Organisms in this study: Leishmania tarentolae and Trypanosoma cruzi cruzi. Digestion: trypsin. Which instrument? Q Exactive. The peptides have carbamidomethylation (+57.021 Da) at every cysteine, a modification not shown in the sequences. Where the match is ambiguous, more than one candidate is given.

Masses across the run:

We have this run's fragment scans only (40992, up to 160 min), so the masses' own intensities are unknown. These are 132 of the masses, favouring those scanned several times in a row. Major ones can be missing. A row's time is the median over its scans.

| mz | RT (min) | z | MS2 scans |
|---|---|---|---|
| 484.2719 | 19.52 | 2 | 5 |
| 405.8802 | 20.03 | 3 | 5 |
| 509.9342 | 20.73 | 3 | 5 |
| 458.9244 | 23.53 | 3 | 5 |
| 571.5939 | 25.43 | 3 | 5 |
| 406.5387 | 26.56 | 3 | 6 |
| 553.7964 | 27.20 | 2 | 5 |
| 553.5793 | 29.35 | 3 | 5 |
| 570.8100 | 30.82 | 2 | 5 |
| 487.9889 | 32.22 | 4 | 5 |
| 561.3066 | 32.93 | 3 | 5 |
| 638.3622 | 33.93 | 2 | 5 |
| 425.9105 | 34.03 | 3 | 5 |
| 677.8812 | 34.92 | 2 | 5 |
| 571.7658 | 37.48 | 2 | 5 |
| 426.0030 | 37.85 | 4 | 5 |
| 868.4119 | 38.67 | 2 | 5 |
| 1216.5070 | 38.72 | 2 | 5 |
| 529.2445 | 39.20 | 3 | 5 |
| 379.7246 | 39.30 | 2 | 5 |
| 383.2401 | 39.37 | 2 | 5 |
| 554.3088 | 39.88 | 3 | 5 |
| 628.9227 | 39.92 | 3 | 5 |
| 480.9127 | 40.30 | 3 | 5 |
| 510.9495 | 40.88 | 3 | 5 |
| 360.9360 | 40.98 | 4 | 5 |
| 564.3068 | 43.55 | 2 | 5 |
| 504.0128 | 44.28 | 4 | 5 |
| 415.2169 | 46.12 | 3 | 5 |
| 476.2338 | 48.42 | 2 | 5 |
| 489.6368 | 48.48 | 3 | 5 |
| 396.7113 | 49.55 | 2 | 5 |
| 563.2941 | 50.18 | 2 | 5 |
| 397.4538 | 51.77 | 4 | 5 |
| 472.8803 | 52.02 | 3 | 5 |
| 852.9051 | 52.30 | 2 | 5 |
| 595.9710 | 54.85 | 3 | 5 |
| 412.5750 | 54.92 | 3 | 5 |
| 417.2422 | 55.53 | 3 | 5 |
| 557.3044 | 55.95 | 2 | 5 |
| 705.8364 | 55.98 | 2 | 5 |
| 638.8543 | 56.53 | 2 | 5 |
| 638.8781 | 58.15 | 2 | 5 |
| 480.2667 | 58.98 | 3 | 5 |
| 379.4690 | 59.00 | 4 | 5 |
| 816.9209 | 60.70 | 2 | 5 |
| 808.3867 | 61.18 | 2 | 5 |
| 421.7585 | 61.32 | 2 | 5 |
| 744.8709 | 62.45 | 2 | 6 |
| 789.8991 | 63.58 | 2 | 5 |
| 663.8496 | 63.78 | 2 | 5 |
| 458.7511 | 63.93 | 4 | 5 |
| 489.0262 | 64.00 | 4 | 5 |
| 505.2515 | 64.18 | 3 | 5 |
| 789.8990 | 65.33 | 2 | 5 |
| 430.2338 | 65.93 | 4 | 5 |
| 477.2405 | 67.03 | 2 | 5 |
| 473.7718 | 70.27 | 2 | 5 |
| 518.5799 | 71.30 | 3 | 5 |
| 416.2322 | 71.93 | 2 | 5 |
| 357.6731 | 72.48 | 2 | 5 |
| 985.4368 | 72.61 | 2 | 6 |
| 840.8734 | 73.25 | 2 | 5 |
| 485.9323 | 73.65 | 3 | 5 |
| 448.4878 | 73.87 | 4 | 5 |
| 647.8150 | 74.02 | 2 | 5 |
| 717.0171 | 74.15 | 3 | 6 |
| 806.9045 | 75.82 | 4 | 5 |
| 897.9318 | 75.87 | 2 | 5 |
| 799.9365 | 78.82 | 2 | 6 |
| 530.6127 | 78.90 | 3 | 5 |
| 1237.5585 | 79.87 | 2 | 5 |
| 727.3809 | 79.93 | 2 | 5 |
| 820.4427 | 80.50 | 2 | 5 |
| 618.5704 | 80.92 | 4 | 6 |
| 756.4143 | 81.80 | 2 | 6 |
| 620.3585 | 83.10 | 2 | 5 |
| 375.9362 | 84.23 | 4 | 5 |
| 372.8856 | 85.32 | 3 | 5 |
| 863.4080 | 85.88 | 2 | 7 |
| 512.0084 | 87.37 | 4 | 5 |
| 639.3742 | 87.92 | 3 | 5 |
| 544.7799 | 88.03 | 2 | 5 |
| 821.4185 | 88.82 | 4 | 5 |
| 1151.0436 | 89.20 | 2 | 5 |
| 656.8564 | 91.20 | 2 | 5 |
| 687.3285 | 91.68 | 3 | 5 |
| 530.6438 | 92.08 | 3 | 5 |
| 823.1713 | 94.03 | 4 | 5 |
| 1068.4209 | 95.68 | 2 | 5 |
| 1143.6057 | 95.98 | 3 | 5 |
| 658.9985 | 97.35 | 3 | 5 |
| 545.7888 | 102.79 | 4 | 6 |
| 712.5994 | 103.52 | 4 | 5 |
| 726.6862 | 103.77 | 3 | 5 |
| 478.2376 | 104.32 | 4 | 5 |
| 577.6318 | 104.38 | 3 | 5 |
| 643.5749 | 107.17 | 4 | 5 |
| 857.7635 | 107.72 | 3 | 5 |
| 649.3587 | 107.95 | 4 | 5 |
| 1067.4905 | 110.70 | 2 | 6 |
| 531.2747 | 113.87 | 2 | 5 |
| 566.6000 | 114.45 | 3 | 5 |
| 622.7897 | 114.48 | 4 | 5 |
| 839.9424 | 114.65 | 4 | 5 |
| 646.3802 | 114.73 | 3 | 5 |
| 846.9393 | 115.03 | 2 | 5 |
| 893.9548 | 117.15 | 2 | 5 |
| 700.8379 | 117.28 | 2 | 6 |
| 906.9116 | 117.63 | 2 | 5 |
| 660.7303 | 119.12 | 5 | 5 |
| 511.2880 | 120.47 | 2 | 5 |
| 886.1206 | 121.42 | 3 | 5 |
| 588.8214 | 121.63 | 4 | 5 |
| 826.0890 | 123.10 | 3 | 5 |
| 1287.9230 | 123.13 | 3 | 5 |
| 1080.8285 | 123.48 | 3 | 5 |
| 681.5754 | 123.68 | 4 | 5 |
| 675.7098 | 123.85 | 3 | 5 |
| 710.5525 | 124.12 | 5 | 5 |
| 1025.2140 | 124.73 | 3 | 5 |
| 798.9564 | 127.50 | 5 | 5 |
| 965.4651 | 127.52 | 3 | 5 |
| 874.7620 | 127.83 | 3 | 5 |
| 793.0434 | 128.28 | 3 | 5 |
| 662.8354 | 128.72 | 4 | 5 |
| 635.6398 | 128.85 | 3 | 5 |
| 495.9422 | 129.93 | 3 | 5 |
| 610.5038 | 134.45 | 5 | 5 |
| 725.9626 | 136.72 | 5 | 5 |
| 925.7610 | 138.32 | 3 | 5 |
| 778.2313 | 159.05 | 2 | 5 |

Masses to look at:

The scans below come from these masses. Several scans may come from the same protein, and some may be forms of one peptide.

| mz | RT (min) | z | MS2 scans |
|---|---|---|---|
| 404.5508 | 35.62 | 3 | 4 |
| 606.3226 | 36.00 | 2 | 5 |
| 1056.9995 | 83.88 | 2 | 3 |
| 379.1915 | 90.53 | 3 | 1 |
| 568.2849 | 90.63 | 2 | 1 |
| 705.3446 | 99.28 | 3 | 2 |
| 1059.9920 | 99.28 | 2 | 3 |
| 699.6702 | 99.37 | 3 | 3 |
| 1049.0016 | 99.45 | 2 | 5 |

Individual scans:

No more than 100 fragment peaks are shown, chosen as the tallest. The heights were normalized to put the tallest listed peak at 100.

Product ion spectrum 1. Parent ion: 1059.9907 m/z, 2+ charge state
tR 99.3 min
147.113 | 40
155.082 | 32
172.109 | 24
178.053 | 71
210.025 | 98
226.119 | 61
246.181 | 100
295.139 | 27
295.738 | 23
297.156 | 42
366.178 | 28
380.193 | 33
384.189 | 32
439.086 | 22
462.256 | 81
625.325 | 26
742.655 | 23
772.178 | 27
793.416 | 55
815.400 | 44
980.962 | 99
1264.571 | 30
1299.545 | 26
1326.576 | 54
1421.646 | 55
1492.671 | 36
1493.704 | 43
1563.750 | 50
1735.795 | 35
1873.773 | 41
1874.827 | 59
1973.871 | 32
Peak identities: none made
Sequences that fit: unknown

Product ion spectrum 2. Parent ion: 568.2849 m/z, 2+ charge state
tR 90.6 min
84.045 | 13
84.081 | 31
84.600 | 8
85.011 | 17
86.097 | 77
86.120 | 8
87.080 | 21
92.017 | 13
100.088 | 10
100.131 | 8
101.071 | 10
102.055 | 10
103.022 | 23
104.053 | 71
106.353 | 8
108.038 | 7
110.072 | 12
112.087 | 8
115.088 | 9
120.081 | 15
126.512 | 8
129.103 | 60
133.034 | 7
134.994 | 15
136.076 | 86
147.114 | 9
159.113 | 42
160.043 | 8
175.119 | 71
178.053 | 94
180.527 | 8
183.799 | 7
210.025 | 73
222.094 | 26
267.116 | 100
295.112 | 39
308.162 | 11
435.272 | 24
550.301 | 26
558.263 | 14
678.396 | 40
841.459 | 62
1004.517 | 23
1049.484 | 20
Peak identities: 175.12 [y1] | 435.27 [y3] | 550.30 [y4] | 678.40 [y5] | 841.46 [y6] | 1004.52 [y7] | 295.11 [b2] | 267.12 [a2] | 84.08 [immonium K-NH3] | 86.10 [immonium L/I] | 104.05 [immonium M] | 112.09 [immonium R-NH3] | 120.08 [immonium F] | 136.08 [immonium Y]
Sequences that fit:
1. MYYKDFLR: high
Protein: AMP-dependent synthetase/ligase domain-containing protein (LtaPh_3006500, A0A640KM09)

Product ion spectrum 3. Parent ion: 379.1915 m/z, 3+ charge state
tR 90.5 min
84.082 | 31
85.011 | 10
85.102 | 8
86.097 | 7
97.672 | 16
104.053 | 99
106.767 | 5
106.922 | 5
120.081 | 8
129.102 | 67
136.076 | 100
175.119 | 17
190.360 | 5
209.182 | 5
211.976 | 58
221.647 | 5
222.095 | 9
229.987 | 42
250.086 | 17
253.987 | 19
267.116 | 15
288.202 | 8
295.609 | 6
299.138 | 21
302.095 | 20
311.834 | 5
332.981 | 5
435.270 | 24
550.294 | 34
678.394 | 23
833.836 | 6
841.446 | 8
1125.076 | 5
Same neutral mass as scan 2, in a different charge state and at about the same time. Recurring here: that scan's y1, y3, y4, y5 and y6.
Peak identities: 175.12 [y1] | 288.20 [y2] | 435.27 [y3] | 550.29 [y4] | 678.39 [y5] | 841.45 [y6] | 267.12 [a2] | 84.08 [immonium K-NH3] | 86.10 [immonium L/I] | 104.05 [immonium M] | 120.08 [immonium F] | 136.08 [immonium Y]
Sequences that fit:
1. MYYKDFLR: high
Protein: AMP-dependent synthetase/ligase domain-containing protein (LtaPh_3006500, A0A640KM09)

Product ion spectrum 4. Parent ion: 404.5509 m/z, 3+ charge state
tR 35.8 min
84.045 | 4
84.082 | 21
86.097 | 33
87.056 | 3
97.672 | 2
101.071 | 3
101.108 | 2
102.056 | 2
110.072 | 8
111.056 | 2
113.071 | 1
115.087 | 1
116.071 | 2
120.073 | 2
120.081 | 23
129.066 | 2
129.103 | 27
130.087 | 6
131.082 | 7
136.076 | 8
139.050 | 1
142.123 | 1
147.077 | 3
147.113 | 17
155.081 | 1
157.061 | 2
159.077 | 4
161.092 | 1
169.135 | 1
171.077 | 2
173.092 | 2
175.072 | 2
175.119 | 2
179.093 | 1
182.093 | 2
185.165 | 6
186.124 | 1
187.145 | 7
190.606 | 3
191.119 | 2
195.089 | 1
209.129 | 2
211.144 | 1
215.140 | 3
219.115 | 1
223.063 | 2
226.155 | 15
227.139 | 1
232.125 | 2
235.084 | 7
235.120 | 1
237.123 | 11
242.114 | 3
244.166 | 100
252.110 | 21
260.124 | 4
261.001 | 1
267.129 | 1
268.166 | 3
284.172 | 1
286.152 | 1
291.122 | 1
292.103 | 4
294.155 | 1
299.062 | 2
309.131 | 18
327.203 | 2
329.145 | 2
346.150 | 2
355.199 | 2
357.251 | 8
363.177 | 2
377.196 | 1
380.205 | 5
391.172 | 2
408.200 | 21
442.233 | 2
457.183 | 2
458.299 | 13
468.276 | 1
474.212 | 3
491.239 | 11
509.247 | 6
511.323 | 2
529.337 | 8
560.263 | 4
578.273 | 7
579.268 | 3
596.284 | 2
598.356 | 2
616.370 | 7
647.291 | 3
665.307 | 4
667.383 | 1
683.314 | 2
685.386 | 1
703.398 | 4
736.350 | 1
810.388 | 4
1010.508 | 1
Peak identities: 147.11 [y1] | 244.17 [y2] | 357.25 [y3] | 458.30 [y4] | 529.34 [y5] | 616.37 [y6] | 703.40 [y7] | 252.11 [b2] | 309.13 [b3] | 408.20 [b4] | 509.25 [b5] | 596.28 [b6] | 683.31 [b7] | 129.10 [y1-H2O] | 130.09 [y1-NH3] | 226.16 [y2-H2O] | 227.14 [y2-NH3] | 511.32 [y5-H2O] | 598.36 [y6-H2O] | 685.39 [y7-H2O] | 235.08 [b2-NH3] | 291.12 [b3-H2O] | 292.10 [b3-NH3] | 391.17 [b4-NH3] | 491.24 [b5-H2O] | 578.27 [b6-H2O] | 665.31 [b7-H2O] | 87.06 [a1] | 380.21 [a4] | 131.08 [SA-CO internal] | 147.08 [SS-CO internal] | 155.08 [AT-H2O internal] | 157.06 [SS-H2O internal] | 159.08 [SA internal] | 173.09 [AT internal] | 175.07 [SS internal] | 187.15 [TI-CO internal] | 195.09 [HG internal] | 211.14 [IP internal] | 215.14 [TI internal] | 242.11 [SAT-H2O internal] | 260.12 [SAT internal] | 294.16 [HGV internal] | 84.08 [immonium K-NH3] | 86.10 [immonium L/I] | 101.11 [immonium K] | 110.07 [immonium H]
Sequences that fit:
1. NHGVTSSATIPK: high
Protein: AMP-dependent synthetase/ligase domain-containing protein (LtaPh_3006500, A0A640KM09)

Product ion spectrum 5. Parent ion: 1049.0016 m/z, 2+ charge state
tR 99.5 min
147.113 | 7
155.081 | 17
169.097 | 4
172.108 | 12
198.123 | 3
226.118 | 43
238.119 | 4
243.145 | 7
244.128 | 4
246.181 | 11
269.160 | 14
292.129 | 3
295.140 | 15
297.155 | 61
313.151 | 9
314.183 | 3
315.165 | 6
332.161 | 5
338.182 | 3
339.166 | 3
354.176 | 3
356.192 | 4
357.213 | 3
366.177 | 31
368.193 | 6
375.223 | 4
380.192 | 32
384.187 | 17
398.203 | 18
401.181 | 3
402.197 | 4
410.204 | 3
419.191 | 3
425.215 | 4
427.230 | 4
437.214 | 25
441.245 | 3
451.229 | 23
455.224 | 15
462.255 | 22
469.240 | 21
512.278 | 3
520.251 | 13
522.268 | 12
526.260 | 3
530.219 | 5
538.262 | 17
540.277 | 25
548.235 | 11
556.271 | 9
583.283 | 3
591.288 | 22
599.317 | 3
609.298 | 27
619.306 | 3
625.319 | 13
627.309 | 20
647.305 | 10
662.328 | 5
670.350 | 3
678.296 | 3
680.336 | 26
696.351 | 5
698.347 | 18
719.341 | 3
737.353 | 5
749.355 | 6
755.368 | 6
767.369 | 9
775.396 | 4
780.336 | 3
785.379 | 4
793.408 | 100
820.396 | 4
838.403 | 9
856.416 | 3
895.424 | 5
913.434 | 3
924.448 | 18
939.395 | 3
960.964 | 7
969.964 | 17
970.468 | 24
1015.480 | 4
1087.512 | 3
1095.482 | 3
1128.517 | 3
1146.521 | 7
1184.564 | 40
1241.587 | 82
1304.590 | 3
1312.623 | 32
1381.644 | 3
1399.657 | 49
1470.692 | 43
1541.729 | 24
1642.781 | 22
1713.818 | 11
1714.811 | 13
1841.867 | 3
Peak identities: 147.11 [y1] | 246.18 [y2] | 375.22 [y3] | 462.26 [y4] | 625.32 [y5] | 696.35 [y6] | 793.41 [y7] | 924.45 [y8] | 1087.51 [y9] | 1184.56 [y10] | 1241.59 [y11] | 1312.62 [y12] | 1399.66 [y13] | 1470.69 [y14] | 1541.73 [y15] | 1642.78 [y16] | 1713.82 [y17] | 1841.87 [y19] | 969.96 [y20^2+] | 313.15 [b4] | 384.19 [b5] | 455.22 [b6] | 556.27 [b7] | 627.31 [b8] | 698.35 [b9] | 785.38 [b10] | 856.42 [b11] | 913.43 [b12] | 1304.59 [b15] | 357.21 [y3-H2O] | 775.40 [y7-H2O] | 1381.64 [y13-H2O] | 960.96 [y20-H2O^2+] | 238.12 [b3-H2O] | 295.14 [b4-H2O] | 366.18 [b5-H2O] | 437.21 [b6-H2O] | 538.26 [b7-H2O] | 609.30 [b8-H2O] | 680.34 [b9-H2O] | 767.37 [b10-H2O] | 838.40 [b11-H2O] | 895.42 [b12-H2O] | 356.19 [a5] | 427.23 [a6] | 599.32 [a8] | 670.35 [a9] | 155.08 [PG internal] | 169.10 [AP internal] | 226.12 [APG internal] | 244.13 [AAT internal] | 297.16 [APGA internal] | 315.17 [AATA internal] | 332.16 [PAY internal] | 398.20 [PGAAT internal] | 419.19 [PAYS internal] | 469.24 [PGAATA internal] | 548.24 [PAYSE internal] | 647.31 [PAYSEV internal] | 970.47 [y20^2+ isotope] | 1714.81 [y17 isotope]
Sequences that fit:
1. SAPGAATAASAGPYMPAYSEVK: high
Protein: AMP-dependent synthetase/ligase domain-containing protein (LtaPh_3006500, A0A640KM09)

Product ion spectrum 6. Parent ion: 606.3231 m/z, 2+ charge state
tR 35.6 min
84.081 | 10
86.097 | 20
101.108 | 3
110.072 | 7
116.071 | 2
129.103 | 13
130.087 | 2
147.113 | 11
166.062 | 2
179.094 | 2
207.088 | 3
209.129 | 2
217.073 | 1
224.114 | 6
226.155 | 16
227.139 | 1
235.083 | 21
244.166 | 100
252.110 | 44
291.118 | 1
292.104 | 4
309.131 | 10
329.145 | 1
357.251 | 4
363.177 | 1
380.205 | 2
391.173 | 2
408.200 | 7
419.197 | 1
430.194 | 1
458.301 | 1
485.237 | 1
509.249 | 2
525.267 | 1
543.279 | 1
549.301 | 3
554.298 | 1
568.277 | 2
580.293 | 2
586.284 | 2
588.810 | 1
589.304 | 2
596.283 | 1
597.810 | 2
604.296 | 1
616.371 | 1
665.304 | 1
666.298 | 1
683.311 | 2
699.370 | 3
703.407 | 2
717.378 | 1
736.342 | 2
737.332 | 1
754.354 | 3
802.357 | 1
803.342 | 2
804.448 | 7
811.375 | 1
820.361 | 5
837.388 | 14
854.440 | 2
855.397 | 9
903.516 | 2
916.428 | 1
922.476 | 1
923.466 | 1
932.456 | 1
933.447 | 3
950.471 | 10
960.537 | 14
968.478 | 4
The same neutral mass as scan 4, at another charge and at about the same time. Recurring here: that scan's b6, b7, y1, y2, y3, y4, y6 and y7.
Peak identities: 147.11 [y1] | 244.17 [y2] | 357.25 [y3] | 458.30 [y4] | 616.37 [y6] | 703.41 [y7] | 804.45 [y8] | 903.52 [y9] | 960.54 [y10] | 549.30 [y11^2+] | 252.11 [b2] | 309.13 [b3] | 408.20 [b4] | 509.25 [b5] | 596.28 [b6] | 683.31 [b7] | 754.35 [b8] | 855.40 [b9] | 968.48 [b10] | 129.10 [y1-H2O] | 130.09 [y1-NH3] | 226.16 [y2-H2O] | 227.14 [y2-NH3] | 235.08 [b2-NH3] | 291.12 [b3-H2O] | 292.10 [b3-NH3] | 391.17 [b4-NH3] | 665.30 [b7-H2O] | 736.34 [b8-H2O] | 837.39 [b9-H2O] | 419.20 [b9-H2O^2+] | 950.47 [b10-H2O] | 224.11 [a2] | 380.21 [a4] | 597.81 [p-NH3^2+] | 84.08 [immonium K-NH3] | 86.10 [immonium L/I] | 101.11 [immonium K] | 110.07 [immonium H]
Sequences that fit:
1. NHGVTSSATIPK: high
Protein: AMP-dependent synthetase/ligase domain-containing protein (LtaPh_3006500, A0A640KM09)

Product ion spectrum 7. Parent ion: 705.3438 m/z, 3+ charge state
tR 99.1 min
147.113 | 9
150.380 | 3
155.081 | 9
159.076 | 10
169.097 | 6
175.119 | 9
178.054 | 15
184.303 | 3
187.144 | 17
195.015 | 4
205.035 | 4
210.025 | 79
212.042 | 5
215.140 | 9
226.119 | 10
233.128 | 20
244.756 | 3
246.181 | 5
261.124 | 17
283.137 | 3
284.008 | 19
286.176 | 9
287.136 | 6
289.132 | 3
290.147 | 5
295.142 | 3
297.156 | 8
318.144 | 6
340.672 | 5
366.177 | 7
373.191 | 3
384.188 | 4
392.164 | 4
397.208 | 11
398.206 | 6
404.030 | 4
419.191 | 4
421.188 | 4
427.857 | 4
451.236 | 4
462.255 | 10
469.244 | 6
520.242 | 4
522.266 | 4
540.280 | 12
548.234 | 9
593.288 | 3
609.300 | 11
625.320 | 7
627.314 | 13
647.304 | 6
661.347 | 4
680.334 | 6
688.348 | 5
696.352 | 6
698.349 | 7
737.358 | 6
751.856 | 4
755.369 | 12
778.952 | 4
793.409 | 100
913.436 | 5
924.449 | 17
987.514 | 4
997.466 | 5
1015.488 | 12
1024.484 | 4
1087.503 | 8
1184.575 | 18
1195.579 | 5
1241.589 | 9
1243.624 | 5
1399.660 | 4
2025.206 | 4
Peak identities: 147.11 [y1] | 246.18 [y2] | 462.26 [y4] | 625.32 [y5] | 696.35 [y6] | 793.41 [y7] | 397.21 [y7^2+] | 159.08 [b2] | 384.19 [b5] | 627.31 [b8] | 698.35 [b9] | 913.44 [b12] | 295.14 [b4-H2O] | 366.18 [b5-H2O] | 609.30 [b8-H2O] | 680.33 [b9-H2O] | 226.12 [APG internal] | 287.14 [ASAG internal] | 297.16 [APGA internal] | 318.14 [GPY internal] | 398.21 [PGAAT internal] | 419.19 [PAYS internal] | 469.24 [PGAATA internal] | 548.23 [PAYSE internal] | 647.30 [PAYSEV internal]
Sequences that fit:
1. SAPGAATAASAGPYM(ox)PAYSEVK picked at isotope +1: low
2. SAPGAATAASAGP(ox)YMPAYSEVK picked at isotope +1: very low
Protein: AMP-dependent synthetase/ligase domain-containing protein (LtaPh_3006500, A0A640KM09)

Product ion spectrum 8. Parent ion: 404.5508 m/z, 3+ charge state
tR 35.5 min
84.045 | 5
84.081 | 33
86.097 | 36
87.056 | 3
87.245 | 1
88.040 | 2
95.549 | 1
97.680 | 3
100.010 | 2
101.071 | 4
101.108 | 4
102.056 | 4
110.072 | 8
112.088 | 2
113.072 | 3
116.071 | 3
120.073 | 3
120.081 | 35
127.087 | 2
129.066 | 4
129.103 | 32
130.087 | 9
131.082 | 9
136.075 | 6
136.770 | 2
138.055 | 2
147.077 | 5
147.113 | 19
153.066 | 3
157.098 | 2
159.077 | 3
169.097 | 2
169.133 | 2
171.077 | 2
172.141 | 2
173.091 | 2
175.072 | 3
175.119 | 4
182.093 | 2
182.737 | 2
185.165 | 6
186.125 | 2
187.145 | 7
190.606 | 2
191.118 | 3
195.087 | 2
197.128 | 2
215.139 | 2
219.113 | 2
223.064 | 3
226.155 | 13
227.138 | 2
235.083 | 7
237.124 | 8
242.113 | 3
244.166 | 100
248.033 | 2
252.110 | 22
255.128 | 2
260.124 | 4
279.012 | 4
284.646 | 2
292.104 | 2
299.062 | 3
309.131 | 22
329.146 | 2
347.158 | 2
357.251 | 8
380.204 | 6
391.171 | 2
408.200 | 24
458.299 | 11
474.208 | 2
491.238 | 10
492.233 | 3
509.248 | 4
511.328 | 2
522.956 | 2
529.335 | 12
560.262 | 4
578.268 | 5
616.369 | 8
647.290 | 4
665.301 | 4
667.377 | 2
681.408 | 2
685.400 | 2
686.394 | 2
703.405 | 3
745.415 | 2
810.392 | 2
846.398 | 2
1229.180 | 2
Same precursor as scan 4 and at about the same time. Recurring here: scan 4's b5, y1, y2, y3, y4, y5, y6 and y7.
Peak identities: 147.11 [y1] | 244.17 [y2] | 357.25 [y3] | 458.30 [y4] | 529.34 [y5] | 616.37 [y6] | 703.41 [y7] | 252.11 [b2] | 309.13 [b3] | 408.20 [b4] | 509.25 [b5] | 255.13 [b5^2+] | 129.10 [y1-H2O] | 130.09 [y1-NH3] | 226.16 [y2-H2O] | 227.14 [y2-NH3] | 511.33 [y5-H2O] | 235.08 [b2-NH3] | 292.10 [b3-NH3] | 391.17 [b4-NH3] | 491.24 [b5-H2O] | 578.27 [b6-H2O] | 665.30 [b7-H2O] | 87.06 [a1] | 380.20 [a4] | 131.08 [SA-CO internal] | 147.08 [SS-CO internal] | 157.10 [GV internal] | 159.08 [SA internal] | 173.09 [AT internal] | 175.07 [SS internal] | 187.15 [TI-CO internal] | 195.09 [HG internal] | 197.13 [TI-H2O internal] | 215.14 [TI internal] | 242.11 [SAT-H2O internal] | 260.12 [SAT internal] | 347.16 [TSSA internal] | 84.08 [immonium K-NH3] | 86.10 [immonium L/I] | 101.11 [immonium K] | 110.07 [immonium H]
Sequences that fit:
1. NHGVTSSATIPK: high
Protein: AMP-dependent synthetase/ligase domain-containing protein (LtaPh_3006500, A0A640KM09)

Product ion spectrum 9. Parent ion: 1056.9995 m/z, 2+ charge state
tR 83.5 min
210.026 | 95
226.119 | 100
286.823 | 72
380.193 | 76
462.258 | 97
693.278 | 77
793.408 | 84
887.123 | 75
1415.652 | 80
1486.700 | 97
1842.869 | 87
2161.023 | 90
Compared with scan 5, this peptide measures about 16.00 Da heavier. The peaks in common include that scan's y4 and y7. Shifted by that mass: that scan's y13 to 1415.65, y14 to 1486.70.
Peak identities: 462.26 [y4] | 793.41 [y7] | 1415.65 [y13] | 1486.70 [y14] | 226.12 [APG internal]
Sequences that fit:
1. SAPGAATAASAGPYM(ox)PAYSEVK: low
Protein: AMP-dependent synthetase/ligase domain-containing protein (LtaPh_3006500, A0A640KM09), if the peptide is right

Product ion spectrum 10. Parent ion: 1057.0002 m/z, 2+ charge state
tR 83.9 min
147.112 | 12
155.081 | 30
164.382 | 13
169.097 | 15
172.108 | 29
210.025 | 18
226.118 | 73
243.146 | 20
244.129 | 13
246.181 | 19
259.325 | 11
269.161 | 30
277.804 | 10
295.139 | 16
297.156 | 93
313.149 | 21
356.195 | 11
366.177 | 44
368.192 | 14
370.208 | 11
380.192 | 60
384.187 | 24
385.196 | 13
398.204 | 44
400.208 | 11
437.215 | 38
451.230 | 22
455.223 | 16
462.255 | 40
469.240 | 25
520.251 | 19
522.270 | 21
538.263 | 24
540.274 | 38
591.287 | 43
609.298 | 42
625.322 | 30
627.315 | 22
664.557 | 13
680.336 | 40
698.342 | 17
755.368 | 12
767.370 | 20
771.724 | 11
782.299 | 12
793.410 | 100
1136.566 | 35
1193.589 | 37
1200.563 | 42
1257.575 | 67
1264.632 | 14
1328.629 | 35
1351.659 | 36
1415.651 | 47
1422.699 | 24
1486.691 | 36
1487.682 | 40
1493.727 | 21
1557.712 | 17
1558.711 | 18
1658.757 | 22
Relative to scan 5, this peptide measures about 16.00 Da heavier. The peaks in common include scan 5's b6, b8, b9, y1, y2, y4, y5 and y7. Shifted by that mass: that scan's y10 to 1200.56, y11 to 1257.58, y12 to 1328.63, y13 to 1415.65, y14 to 1486.69.
Peak identities: 147.11 [y1] | 246.18 [y2] | 462.26 [y4] | 625.32 [y5] | 793.41 [y7] | 1200.56 [y10] | 1257.58 [y11] | 1328.63 [y12] | 1415.65 [y13] | 1486.69 [y14] | 1557.71 [y15] | 1658.76 [y16] | 313.15 [b4] | 384.19 [b5] | 455.22 [b6] | 627.32 [b8] | 698.34 [b9] | 1136.57 [y10-CH4SO] | 1193.59 [y11-CH4SO] | 1493.73 [y15-CH4SO] | 295.14 [b4-H2O] | 366.18 [b5-H2O] | 437.22 [b6-H2O] | 538.26 [b7-H2O] | 609.30 [b8-H2O] | 680.34 [b9-H2O] | 767.37 [b10-H2O] | 155.08 [PG internal] | 169.10 [AP internal] | 226.12 [APG internal] | 244.13 [AAT internal] | 297.16 [APGA internal] | 398.20 [PGAAT internal] | 469.24 [PGAATA internal] | 1487.68 [y14 isotope] | 1558.71 [y15 isotope]
Sequences that fit:
1. SAPGAATAASAGPYM(ox)PAYSEVK: high
Protein: AMP-dependent synthetase/ligase domain-containing protein (LtaPh_3006500, A0A640KM09)

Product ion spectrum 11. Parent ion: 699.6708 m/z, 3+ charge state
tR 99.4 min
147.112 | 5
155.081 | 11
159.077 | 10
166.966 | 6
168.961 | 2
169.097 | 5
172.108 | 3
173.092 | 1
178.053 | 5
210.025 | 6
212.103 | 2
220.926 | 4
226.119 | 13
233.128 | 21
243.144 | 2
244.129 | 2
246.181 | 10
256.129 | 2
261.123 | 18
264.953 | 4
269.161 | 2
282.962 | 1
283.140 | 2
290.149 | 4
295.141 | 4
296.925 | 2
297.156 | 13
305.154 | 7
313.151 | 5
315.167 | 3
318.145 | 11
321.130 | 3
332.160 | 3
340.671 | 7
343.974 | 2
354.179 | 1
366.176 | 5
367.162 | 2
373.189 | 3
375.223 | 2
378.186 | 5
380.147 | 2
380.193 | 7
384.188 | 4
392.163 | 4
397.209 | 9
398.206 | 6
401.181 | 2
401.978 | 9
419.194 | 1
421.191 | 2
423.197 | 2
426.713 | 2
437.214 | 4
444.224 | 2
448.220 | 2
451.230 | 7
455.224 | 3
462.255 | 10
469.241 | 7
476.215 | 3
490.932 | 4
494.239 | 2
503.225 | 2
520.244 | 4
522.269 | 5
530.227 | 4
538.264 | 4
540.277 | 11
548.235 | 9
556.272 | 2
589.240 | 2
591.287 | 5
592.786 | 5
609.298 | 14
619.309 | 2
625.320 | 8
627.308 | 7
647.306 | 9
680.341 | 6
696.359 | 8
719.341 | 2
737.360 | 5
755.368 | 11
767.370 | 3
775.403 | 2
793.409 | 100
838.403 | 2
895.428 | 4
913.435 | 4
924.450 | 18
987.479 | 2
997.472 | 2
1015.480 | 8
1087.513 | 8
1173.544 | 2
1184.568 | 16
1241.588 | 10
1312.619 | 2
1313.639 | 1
The same neutral mass as scan 5, at another charge and at about the same time. Recurring here: scan 5's y5, y6, y7, y8, y9, y10, y11 and y12.
Peak identities: 147.11 [y1] | 246.18 [y2] | 375.22 [y3] | 462.26 [y4] | 625.32 [y5] | 696.36 [y6] | 793.41 [y7] | 397.21 [y7^2+] | 924.45 [y8] | 1087.51 [y9] | 1184.57 [y10] | 592.79 [y10^2+] | 1241.59 [y11] | 1312.62 [y12] | 159.08 [b2] | 256.13 [b3] | 313.15 [b4] | 384.19 [b5] | 455.22 [b6] | 556.27 [b7] | 627.31 [b8] | 913.44 [b12] | 1173.54 [b14] | 775.40 [y7-H2O] | 295.14 [b4-H2O] | 366.18 [b5-H2O] | 437.21 [b6-H2O] | 538.26 [b7-H2O] | 609.30 [b8-H2O] | 680.34 [b9-H2O] | 767.37 [b10-H2O] | 838.40 [b11-H2O] | 895.43 [b12-H2O] | 155.08 [PG internal] | 169.10 [AP internal] | 173.09 [AT internal] | 226.12 [APG internal] | 233.13 [PY-CO internal] | 244.13 [AAT internal] | 261.12 [PY internal] | 297.16 [APGA internal] | 315.17 [AATA internal] | 318.15 [GPY internal] | 332.16 [PAY internal] | 380.15 [YSE internal] | 392.16 [PYM internal] | 398.21 [PGAAT internal] | 419.19 [PAYS internal] | 469.24 [PGAATA internal] | 548.24 [PAYSE internal] | 647.31 [PAYSEV internal]
Sequences that fit:
1. SAPGAATAASAGPYMPAYSEVK: high
Protein: AMP-dependent synthetase/ligase domain-containing protein (LtaPh_3006500, A0A640KM09)

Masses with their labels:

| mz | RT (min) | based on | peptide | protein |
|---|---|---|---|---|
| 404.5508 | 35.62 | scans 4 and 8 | NHGVTSSATIPK | AMP-dependent synthetase/ligase domain-containing protein (A0A640KM09) |
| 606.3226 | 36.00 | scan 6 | NHGVTSSATIPK | AMP-dependent synthetase/ligase domain-containing protein (A0A640KM09) |
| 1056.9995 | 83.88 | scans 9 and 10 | SAPGAATAASAGPYM(ox)PAYSEVK | AMP-dependent synthetase/ligase domain-containing protein (A0A640KM09) |
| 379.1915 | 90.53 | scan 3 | MYYKDFLR | AMP-dependent synthetase/ligase domain-containing protein (A0A640KM09) |
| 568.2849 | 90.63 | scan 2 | MYYKDFLR | AMP-dependent synthetase/ligase domain-containing protein (A0A640KM09) |
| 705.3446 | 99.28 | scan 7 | SAPGAATAASAGPYM(ox)PAYSEVK picked at isotope +1 (site uncertain) | AMP-dependent synthetase/ligase domain-containing protein (A0A640KM09) |
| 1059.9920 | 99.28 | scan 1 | unknown | - |
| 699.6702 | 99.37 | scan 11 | SAPGAATAASAGPYMPAYSEVK | AMP-dependent synthetase/ligase domain-containing protein (A0A640KM09) |
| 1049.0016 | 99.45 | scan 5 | SAPGAATAASAGPYMPAYSEVK | AMP-dependent synthetase/ligase domain-containing protein (A0A640KM09) |

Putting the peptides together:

- Scans 2, 3, 4, 5, 6, 7, 8, 10 and 11: 3 peptides of AMP-dependent synthetase/ligase domain-containing protein (LtaPh_3006500, A0A640KM09). These scans cover residues 22-55 and 78-85 of its 526 residues. Scan 9 may belong here too.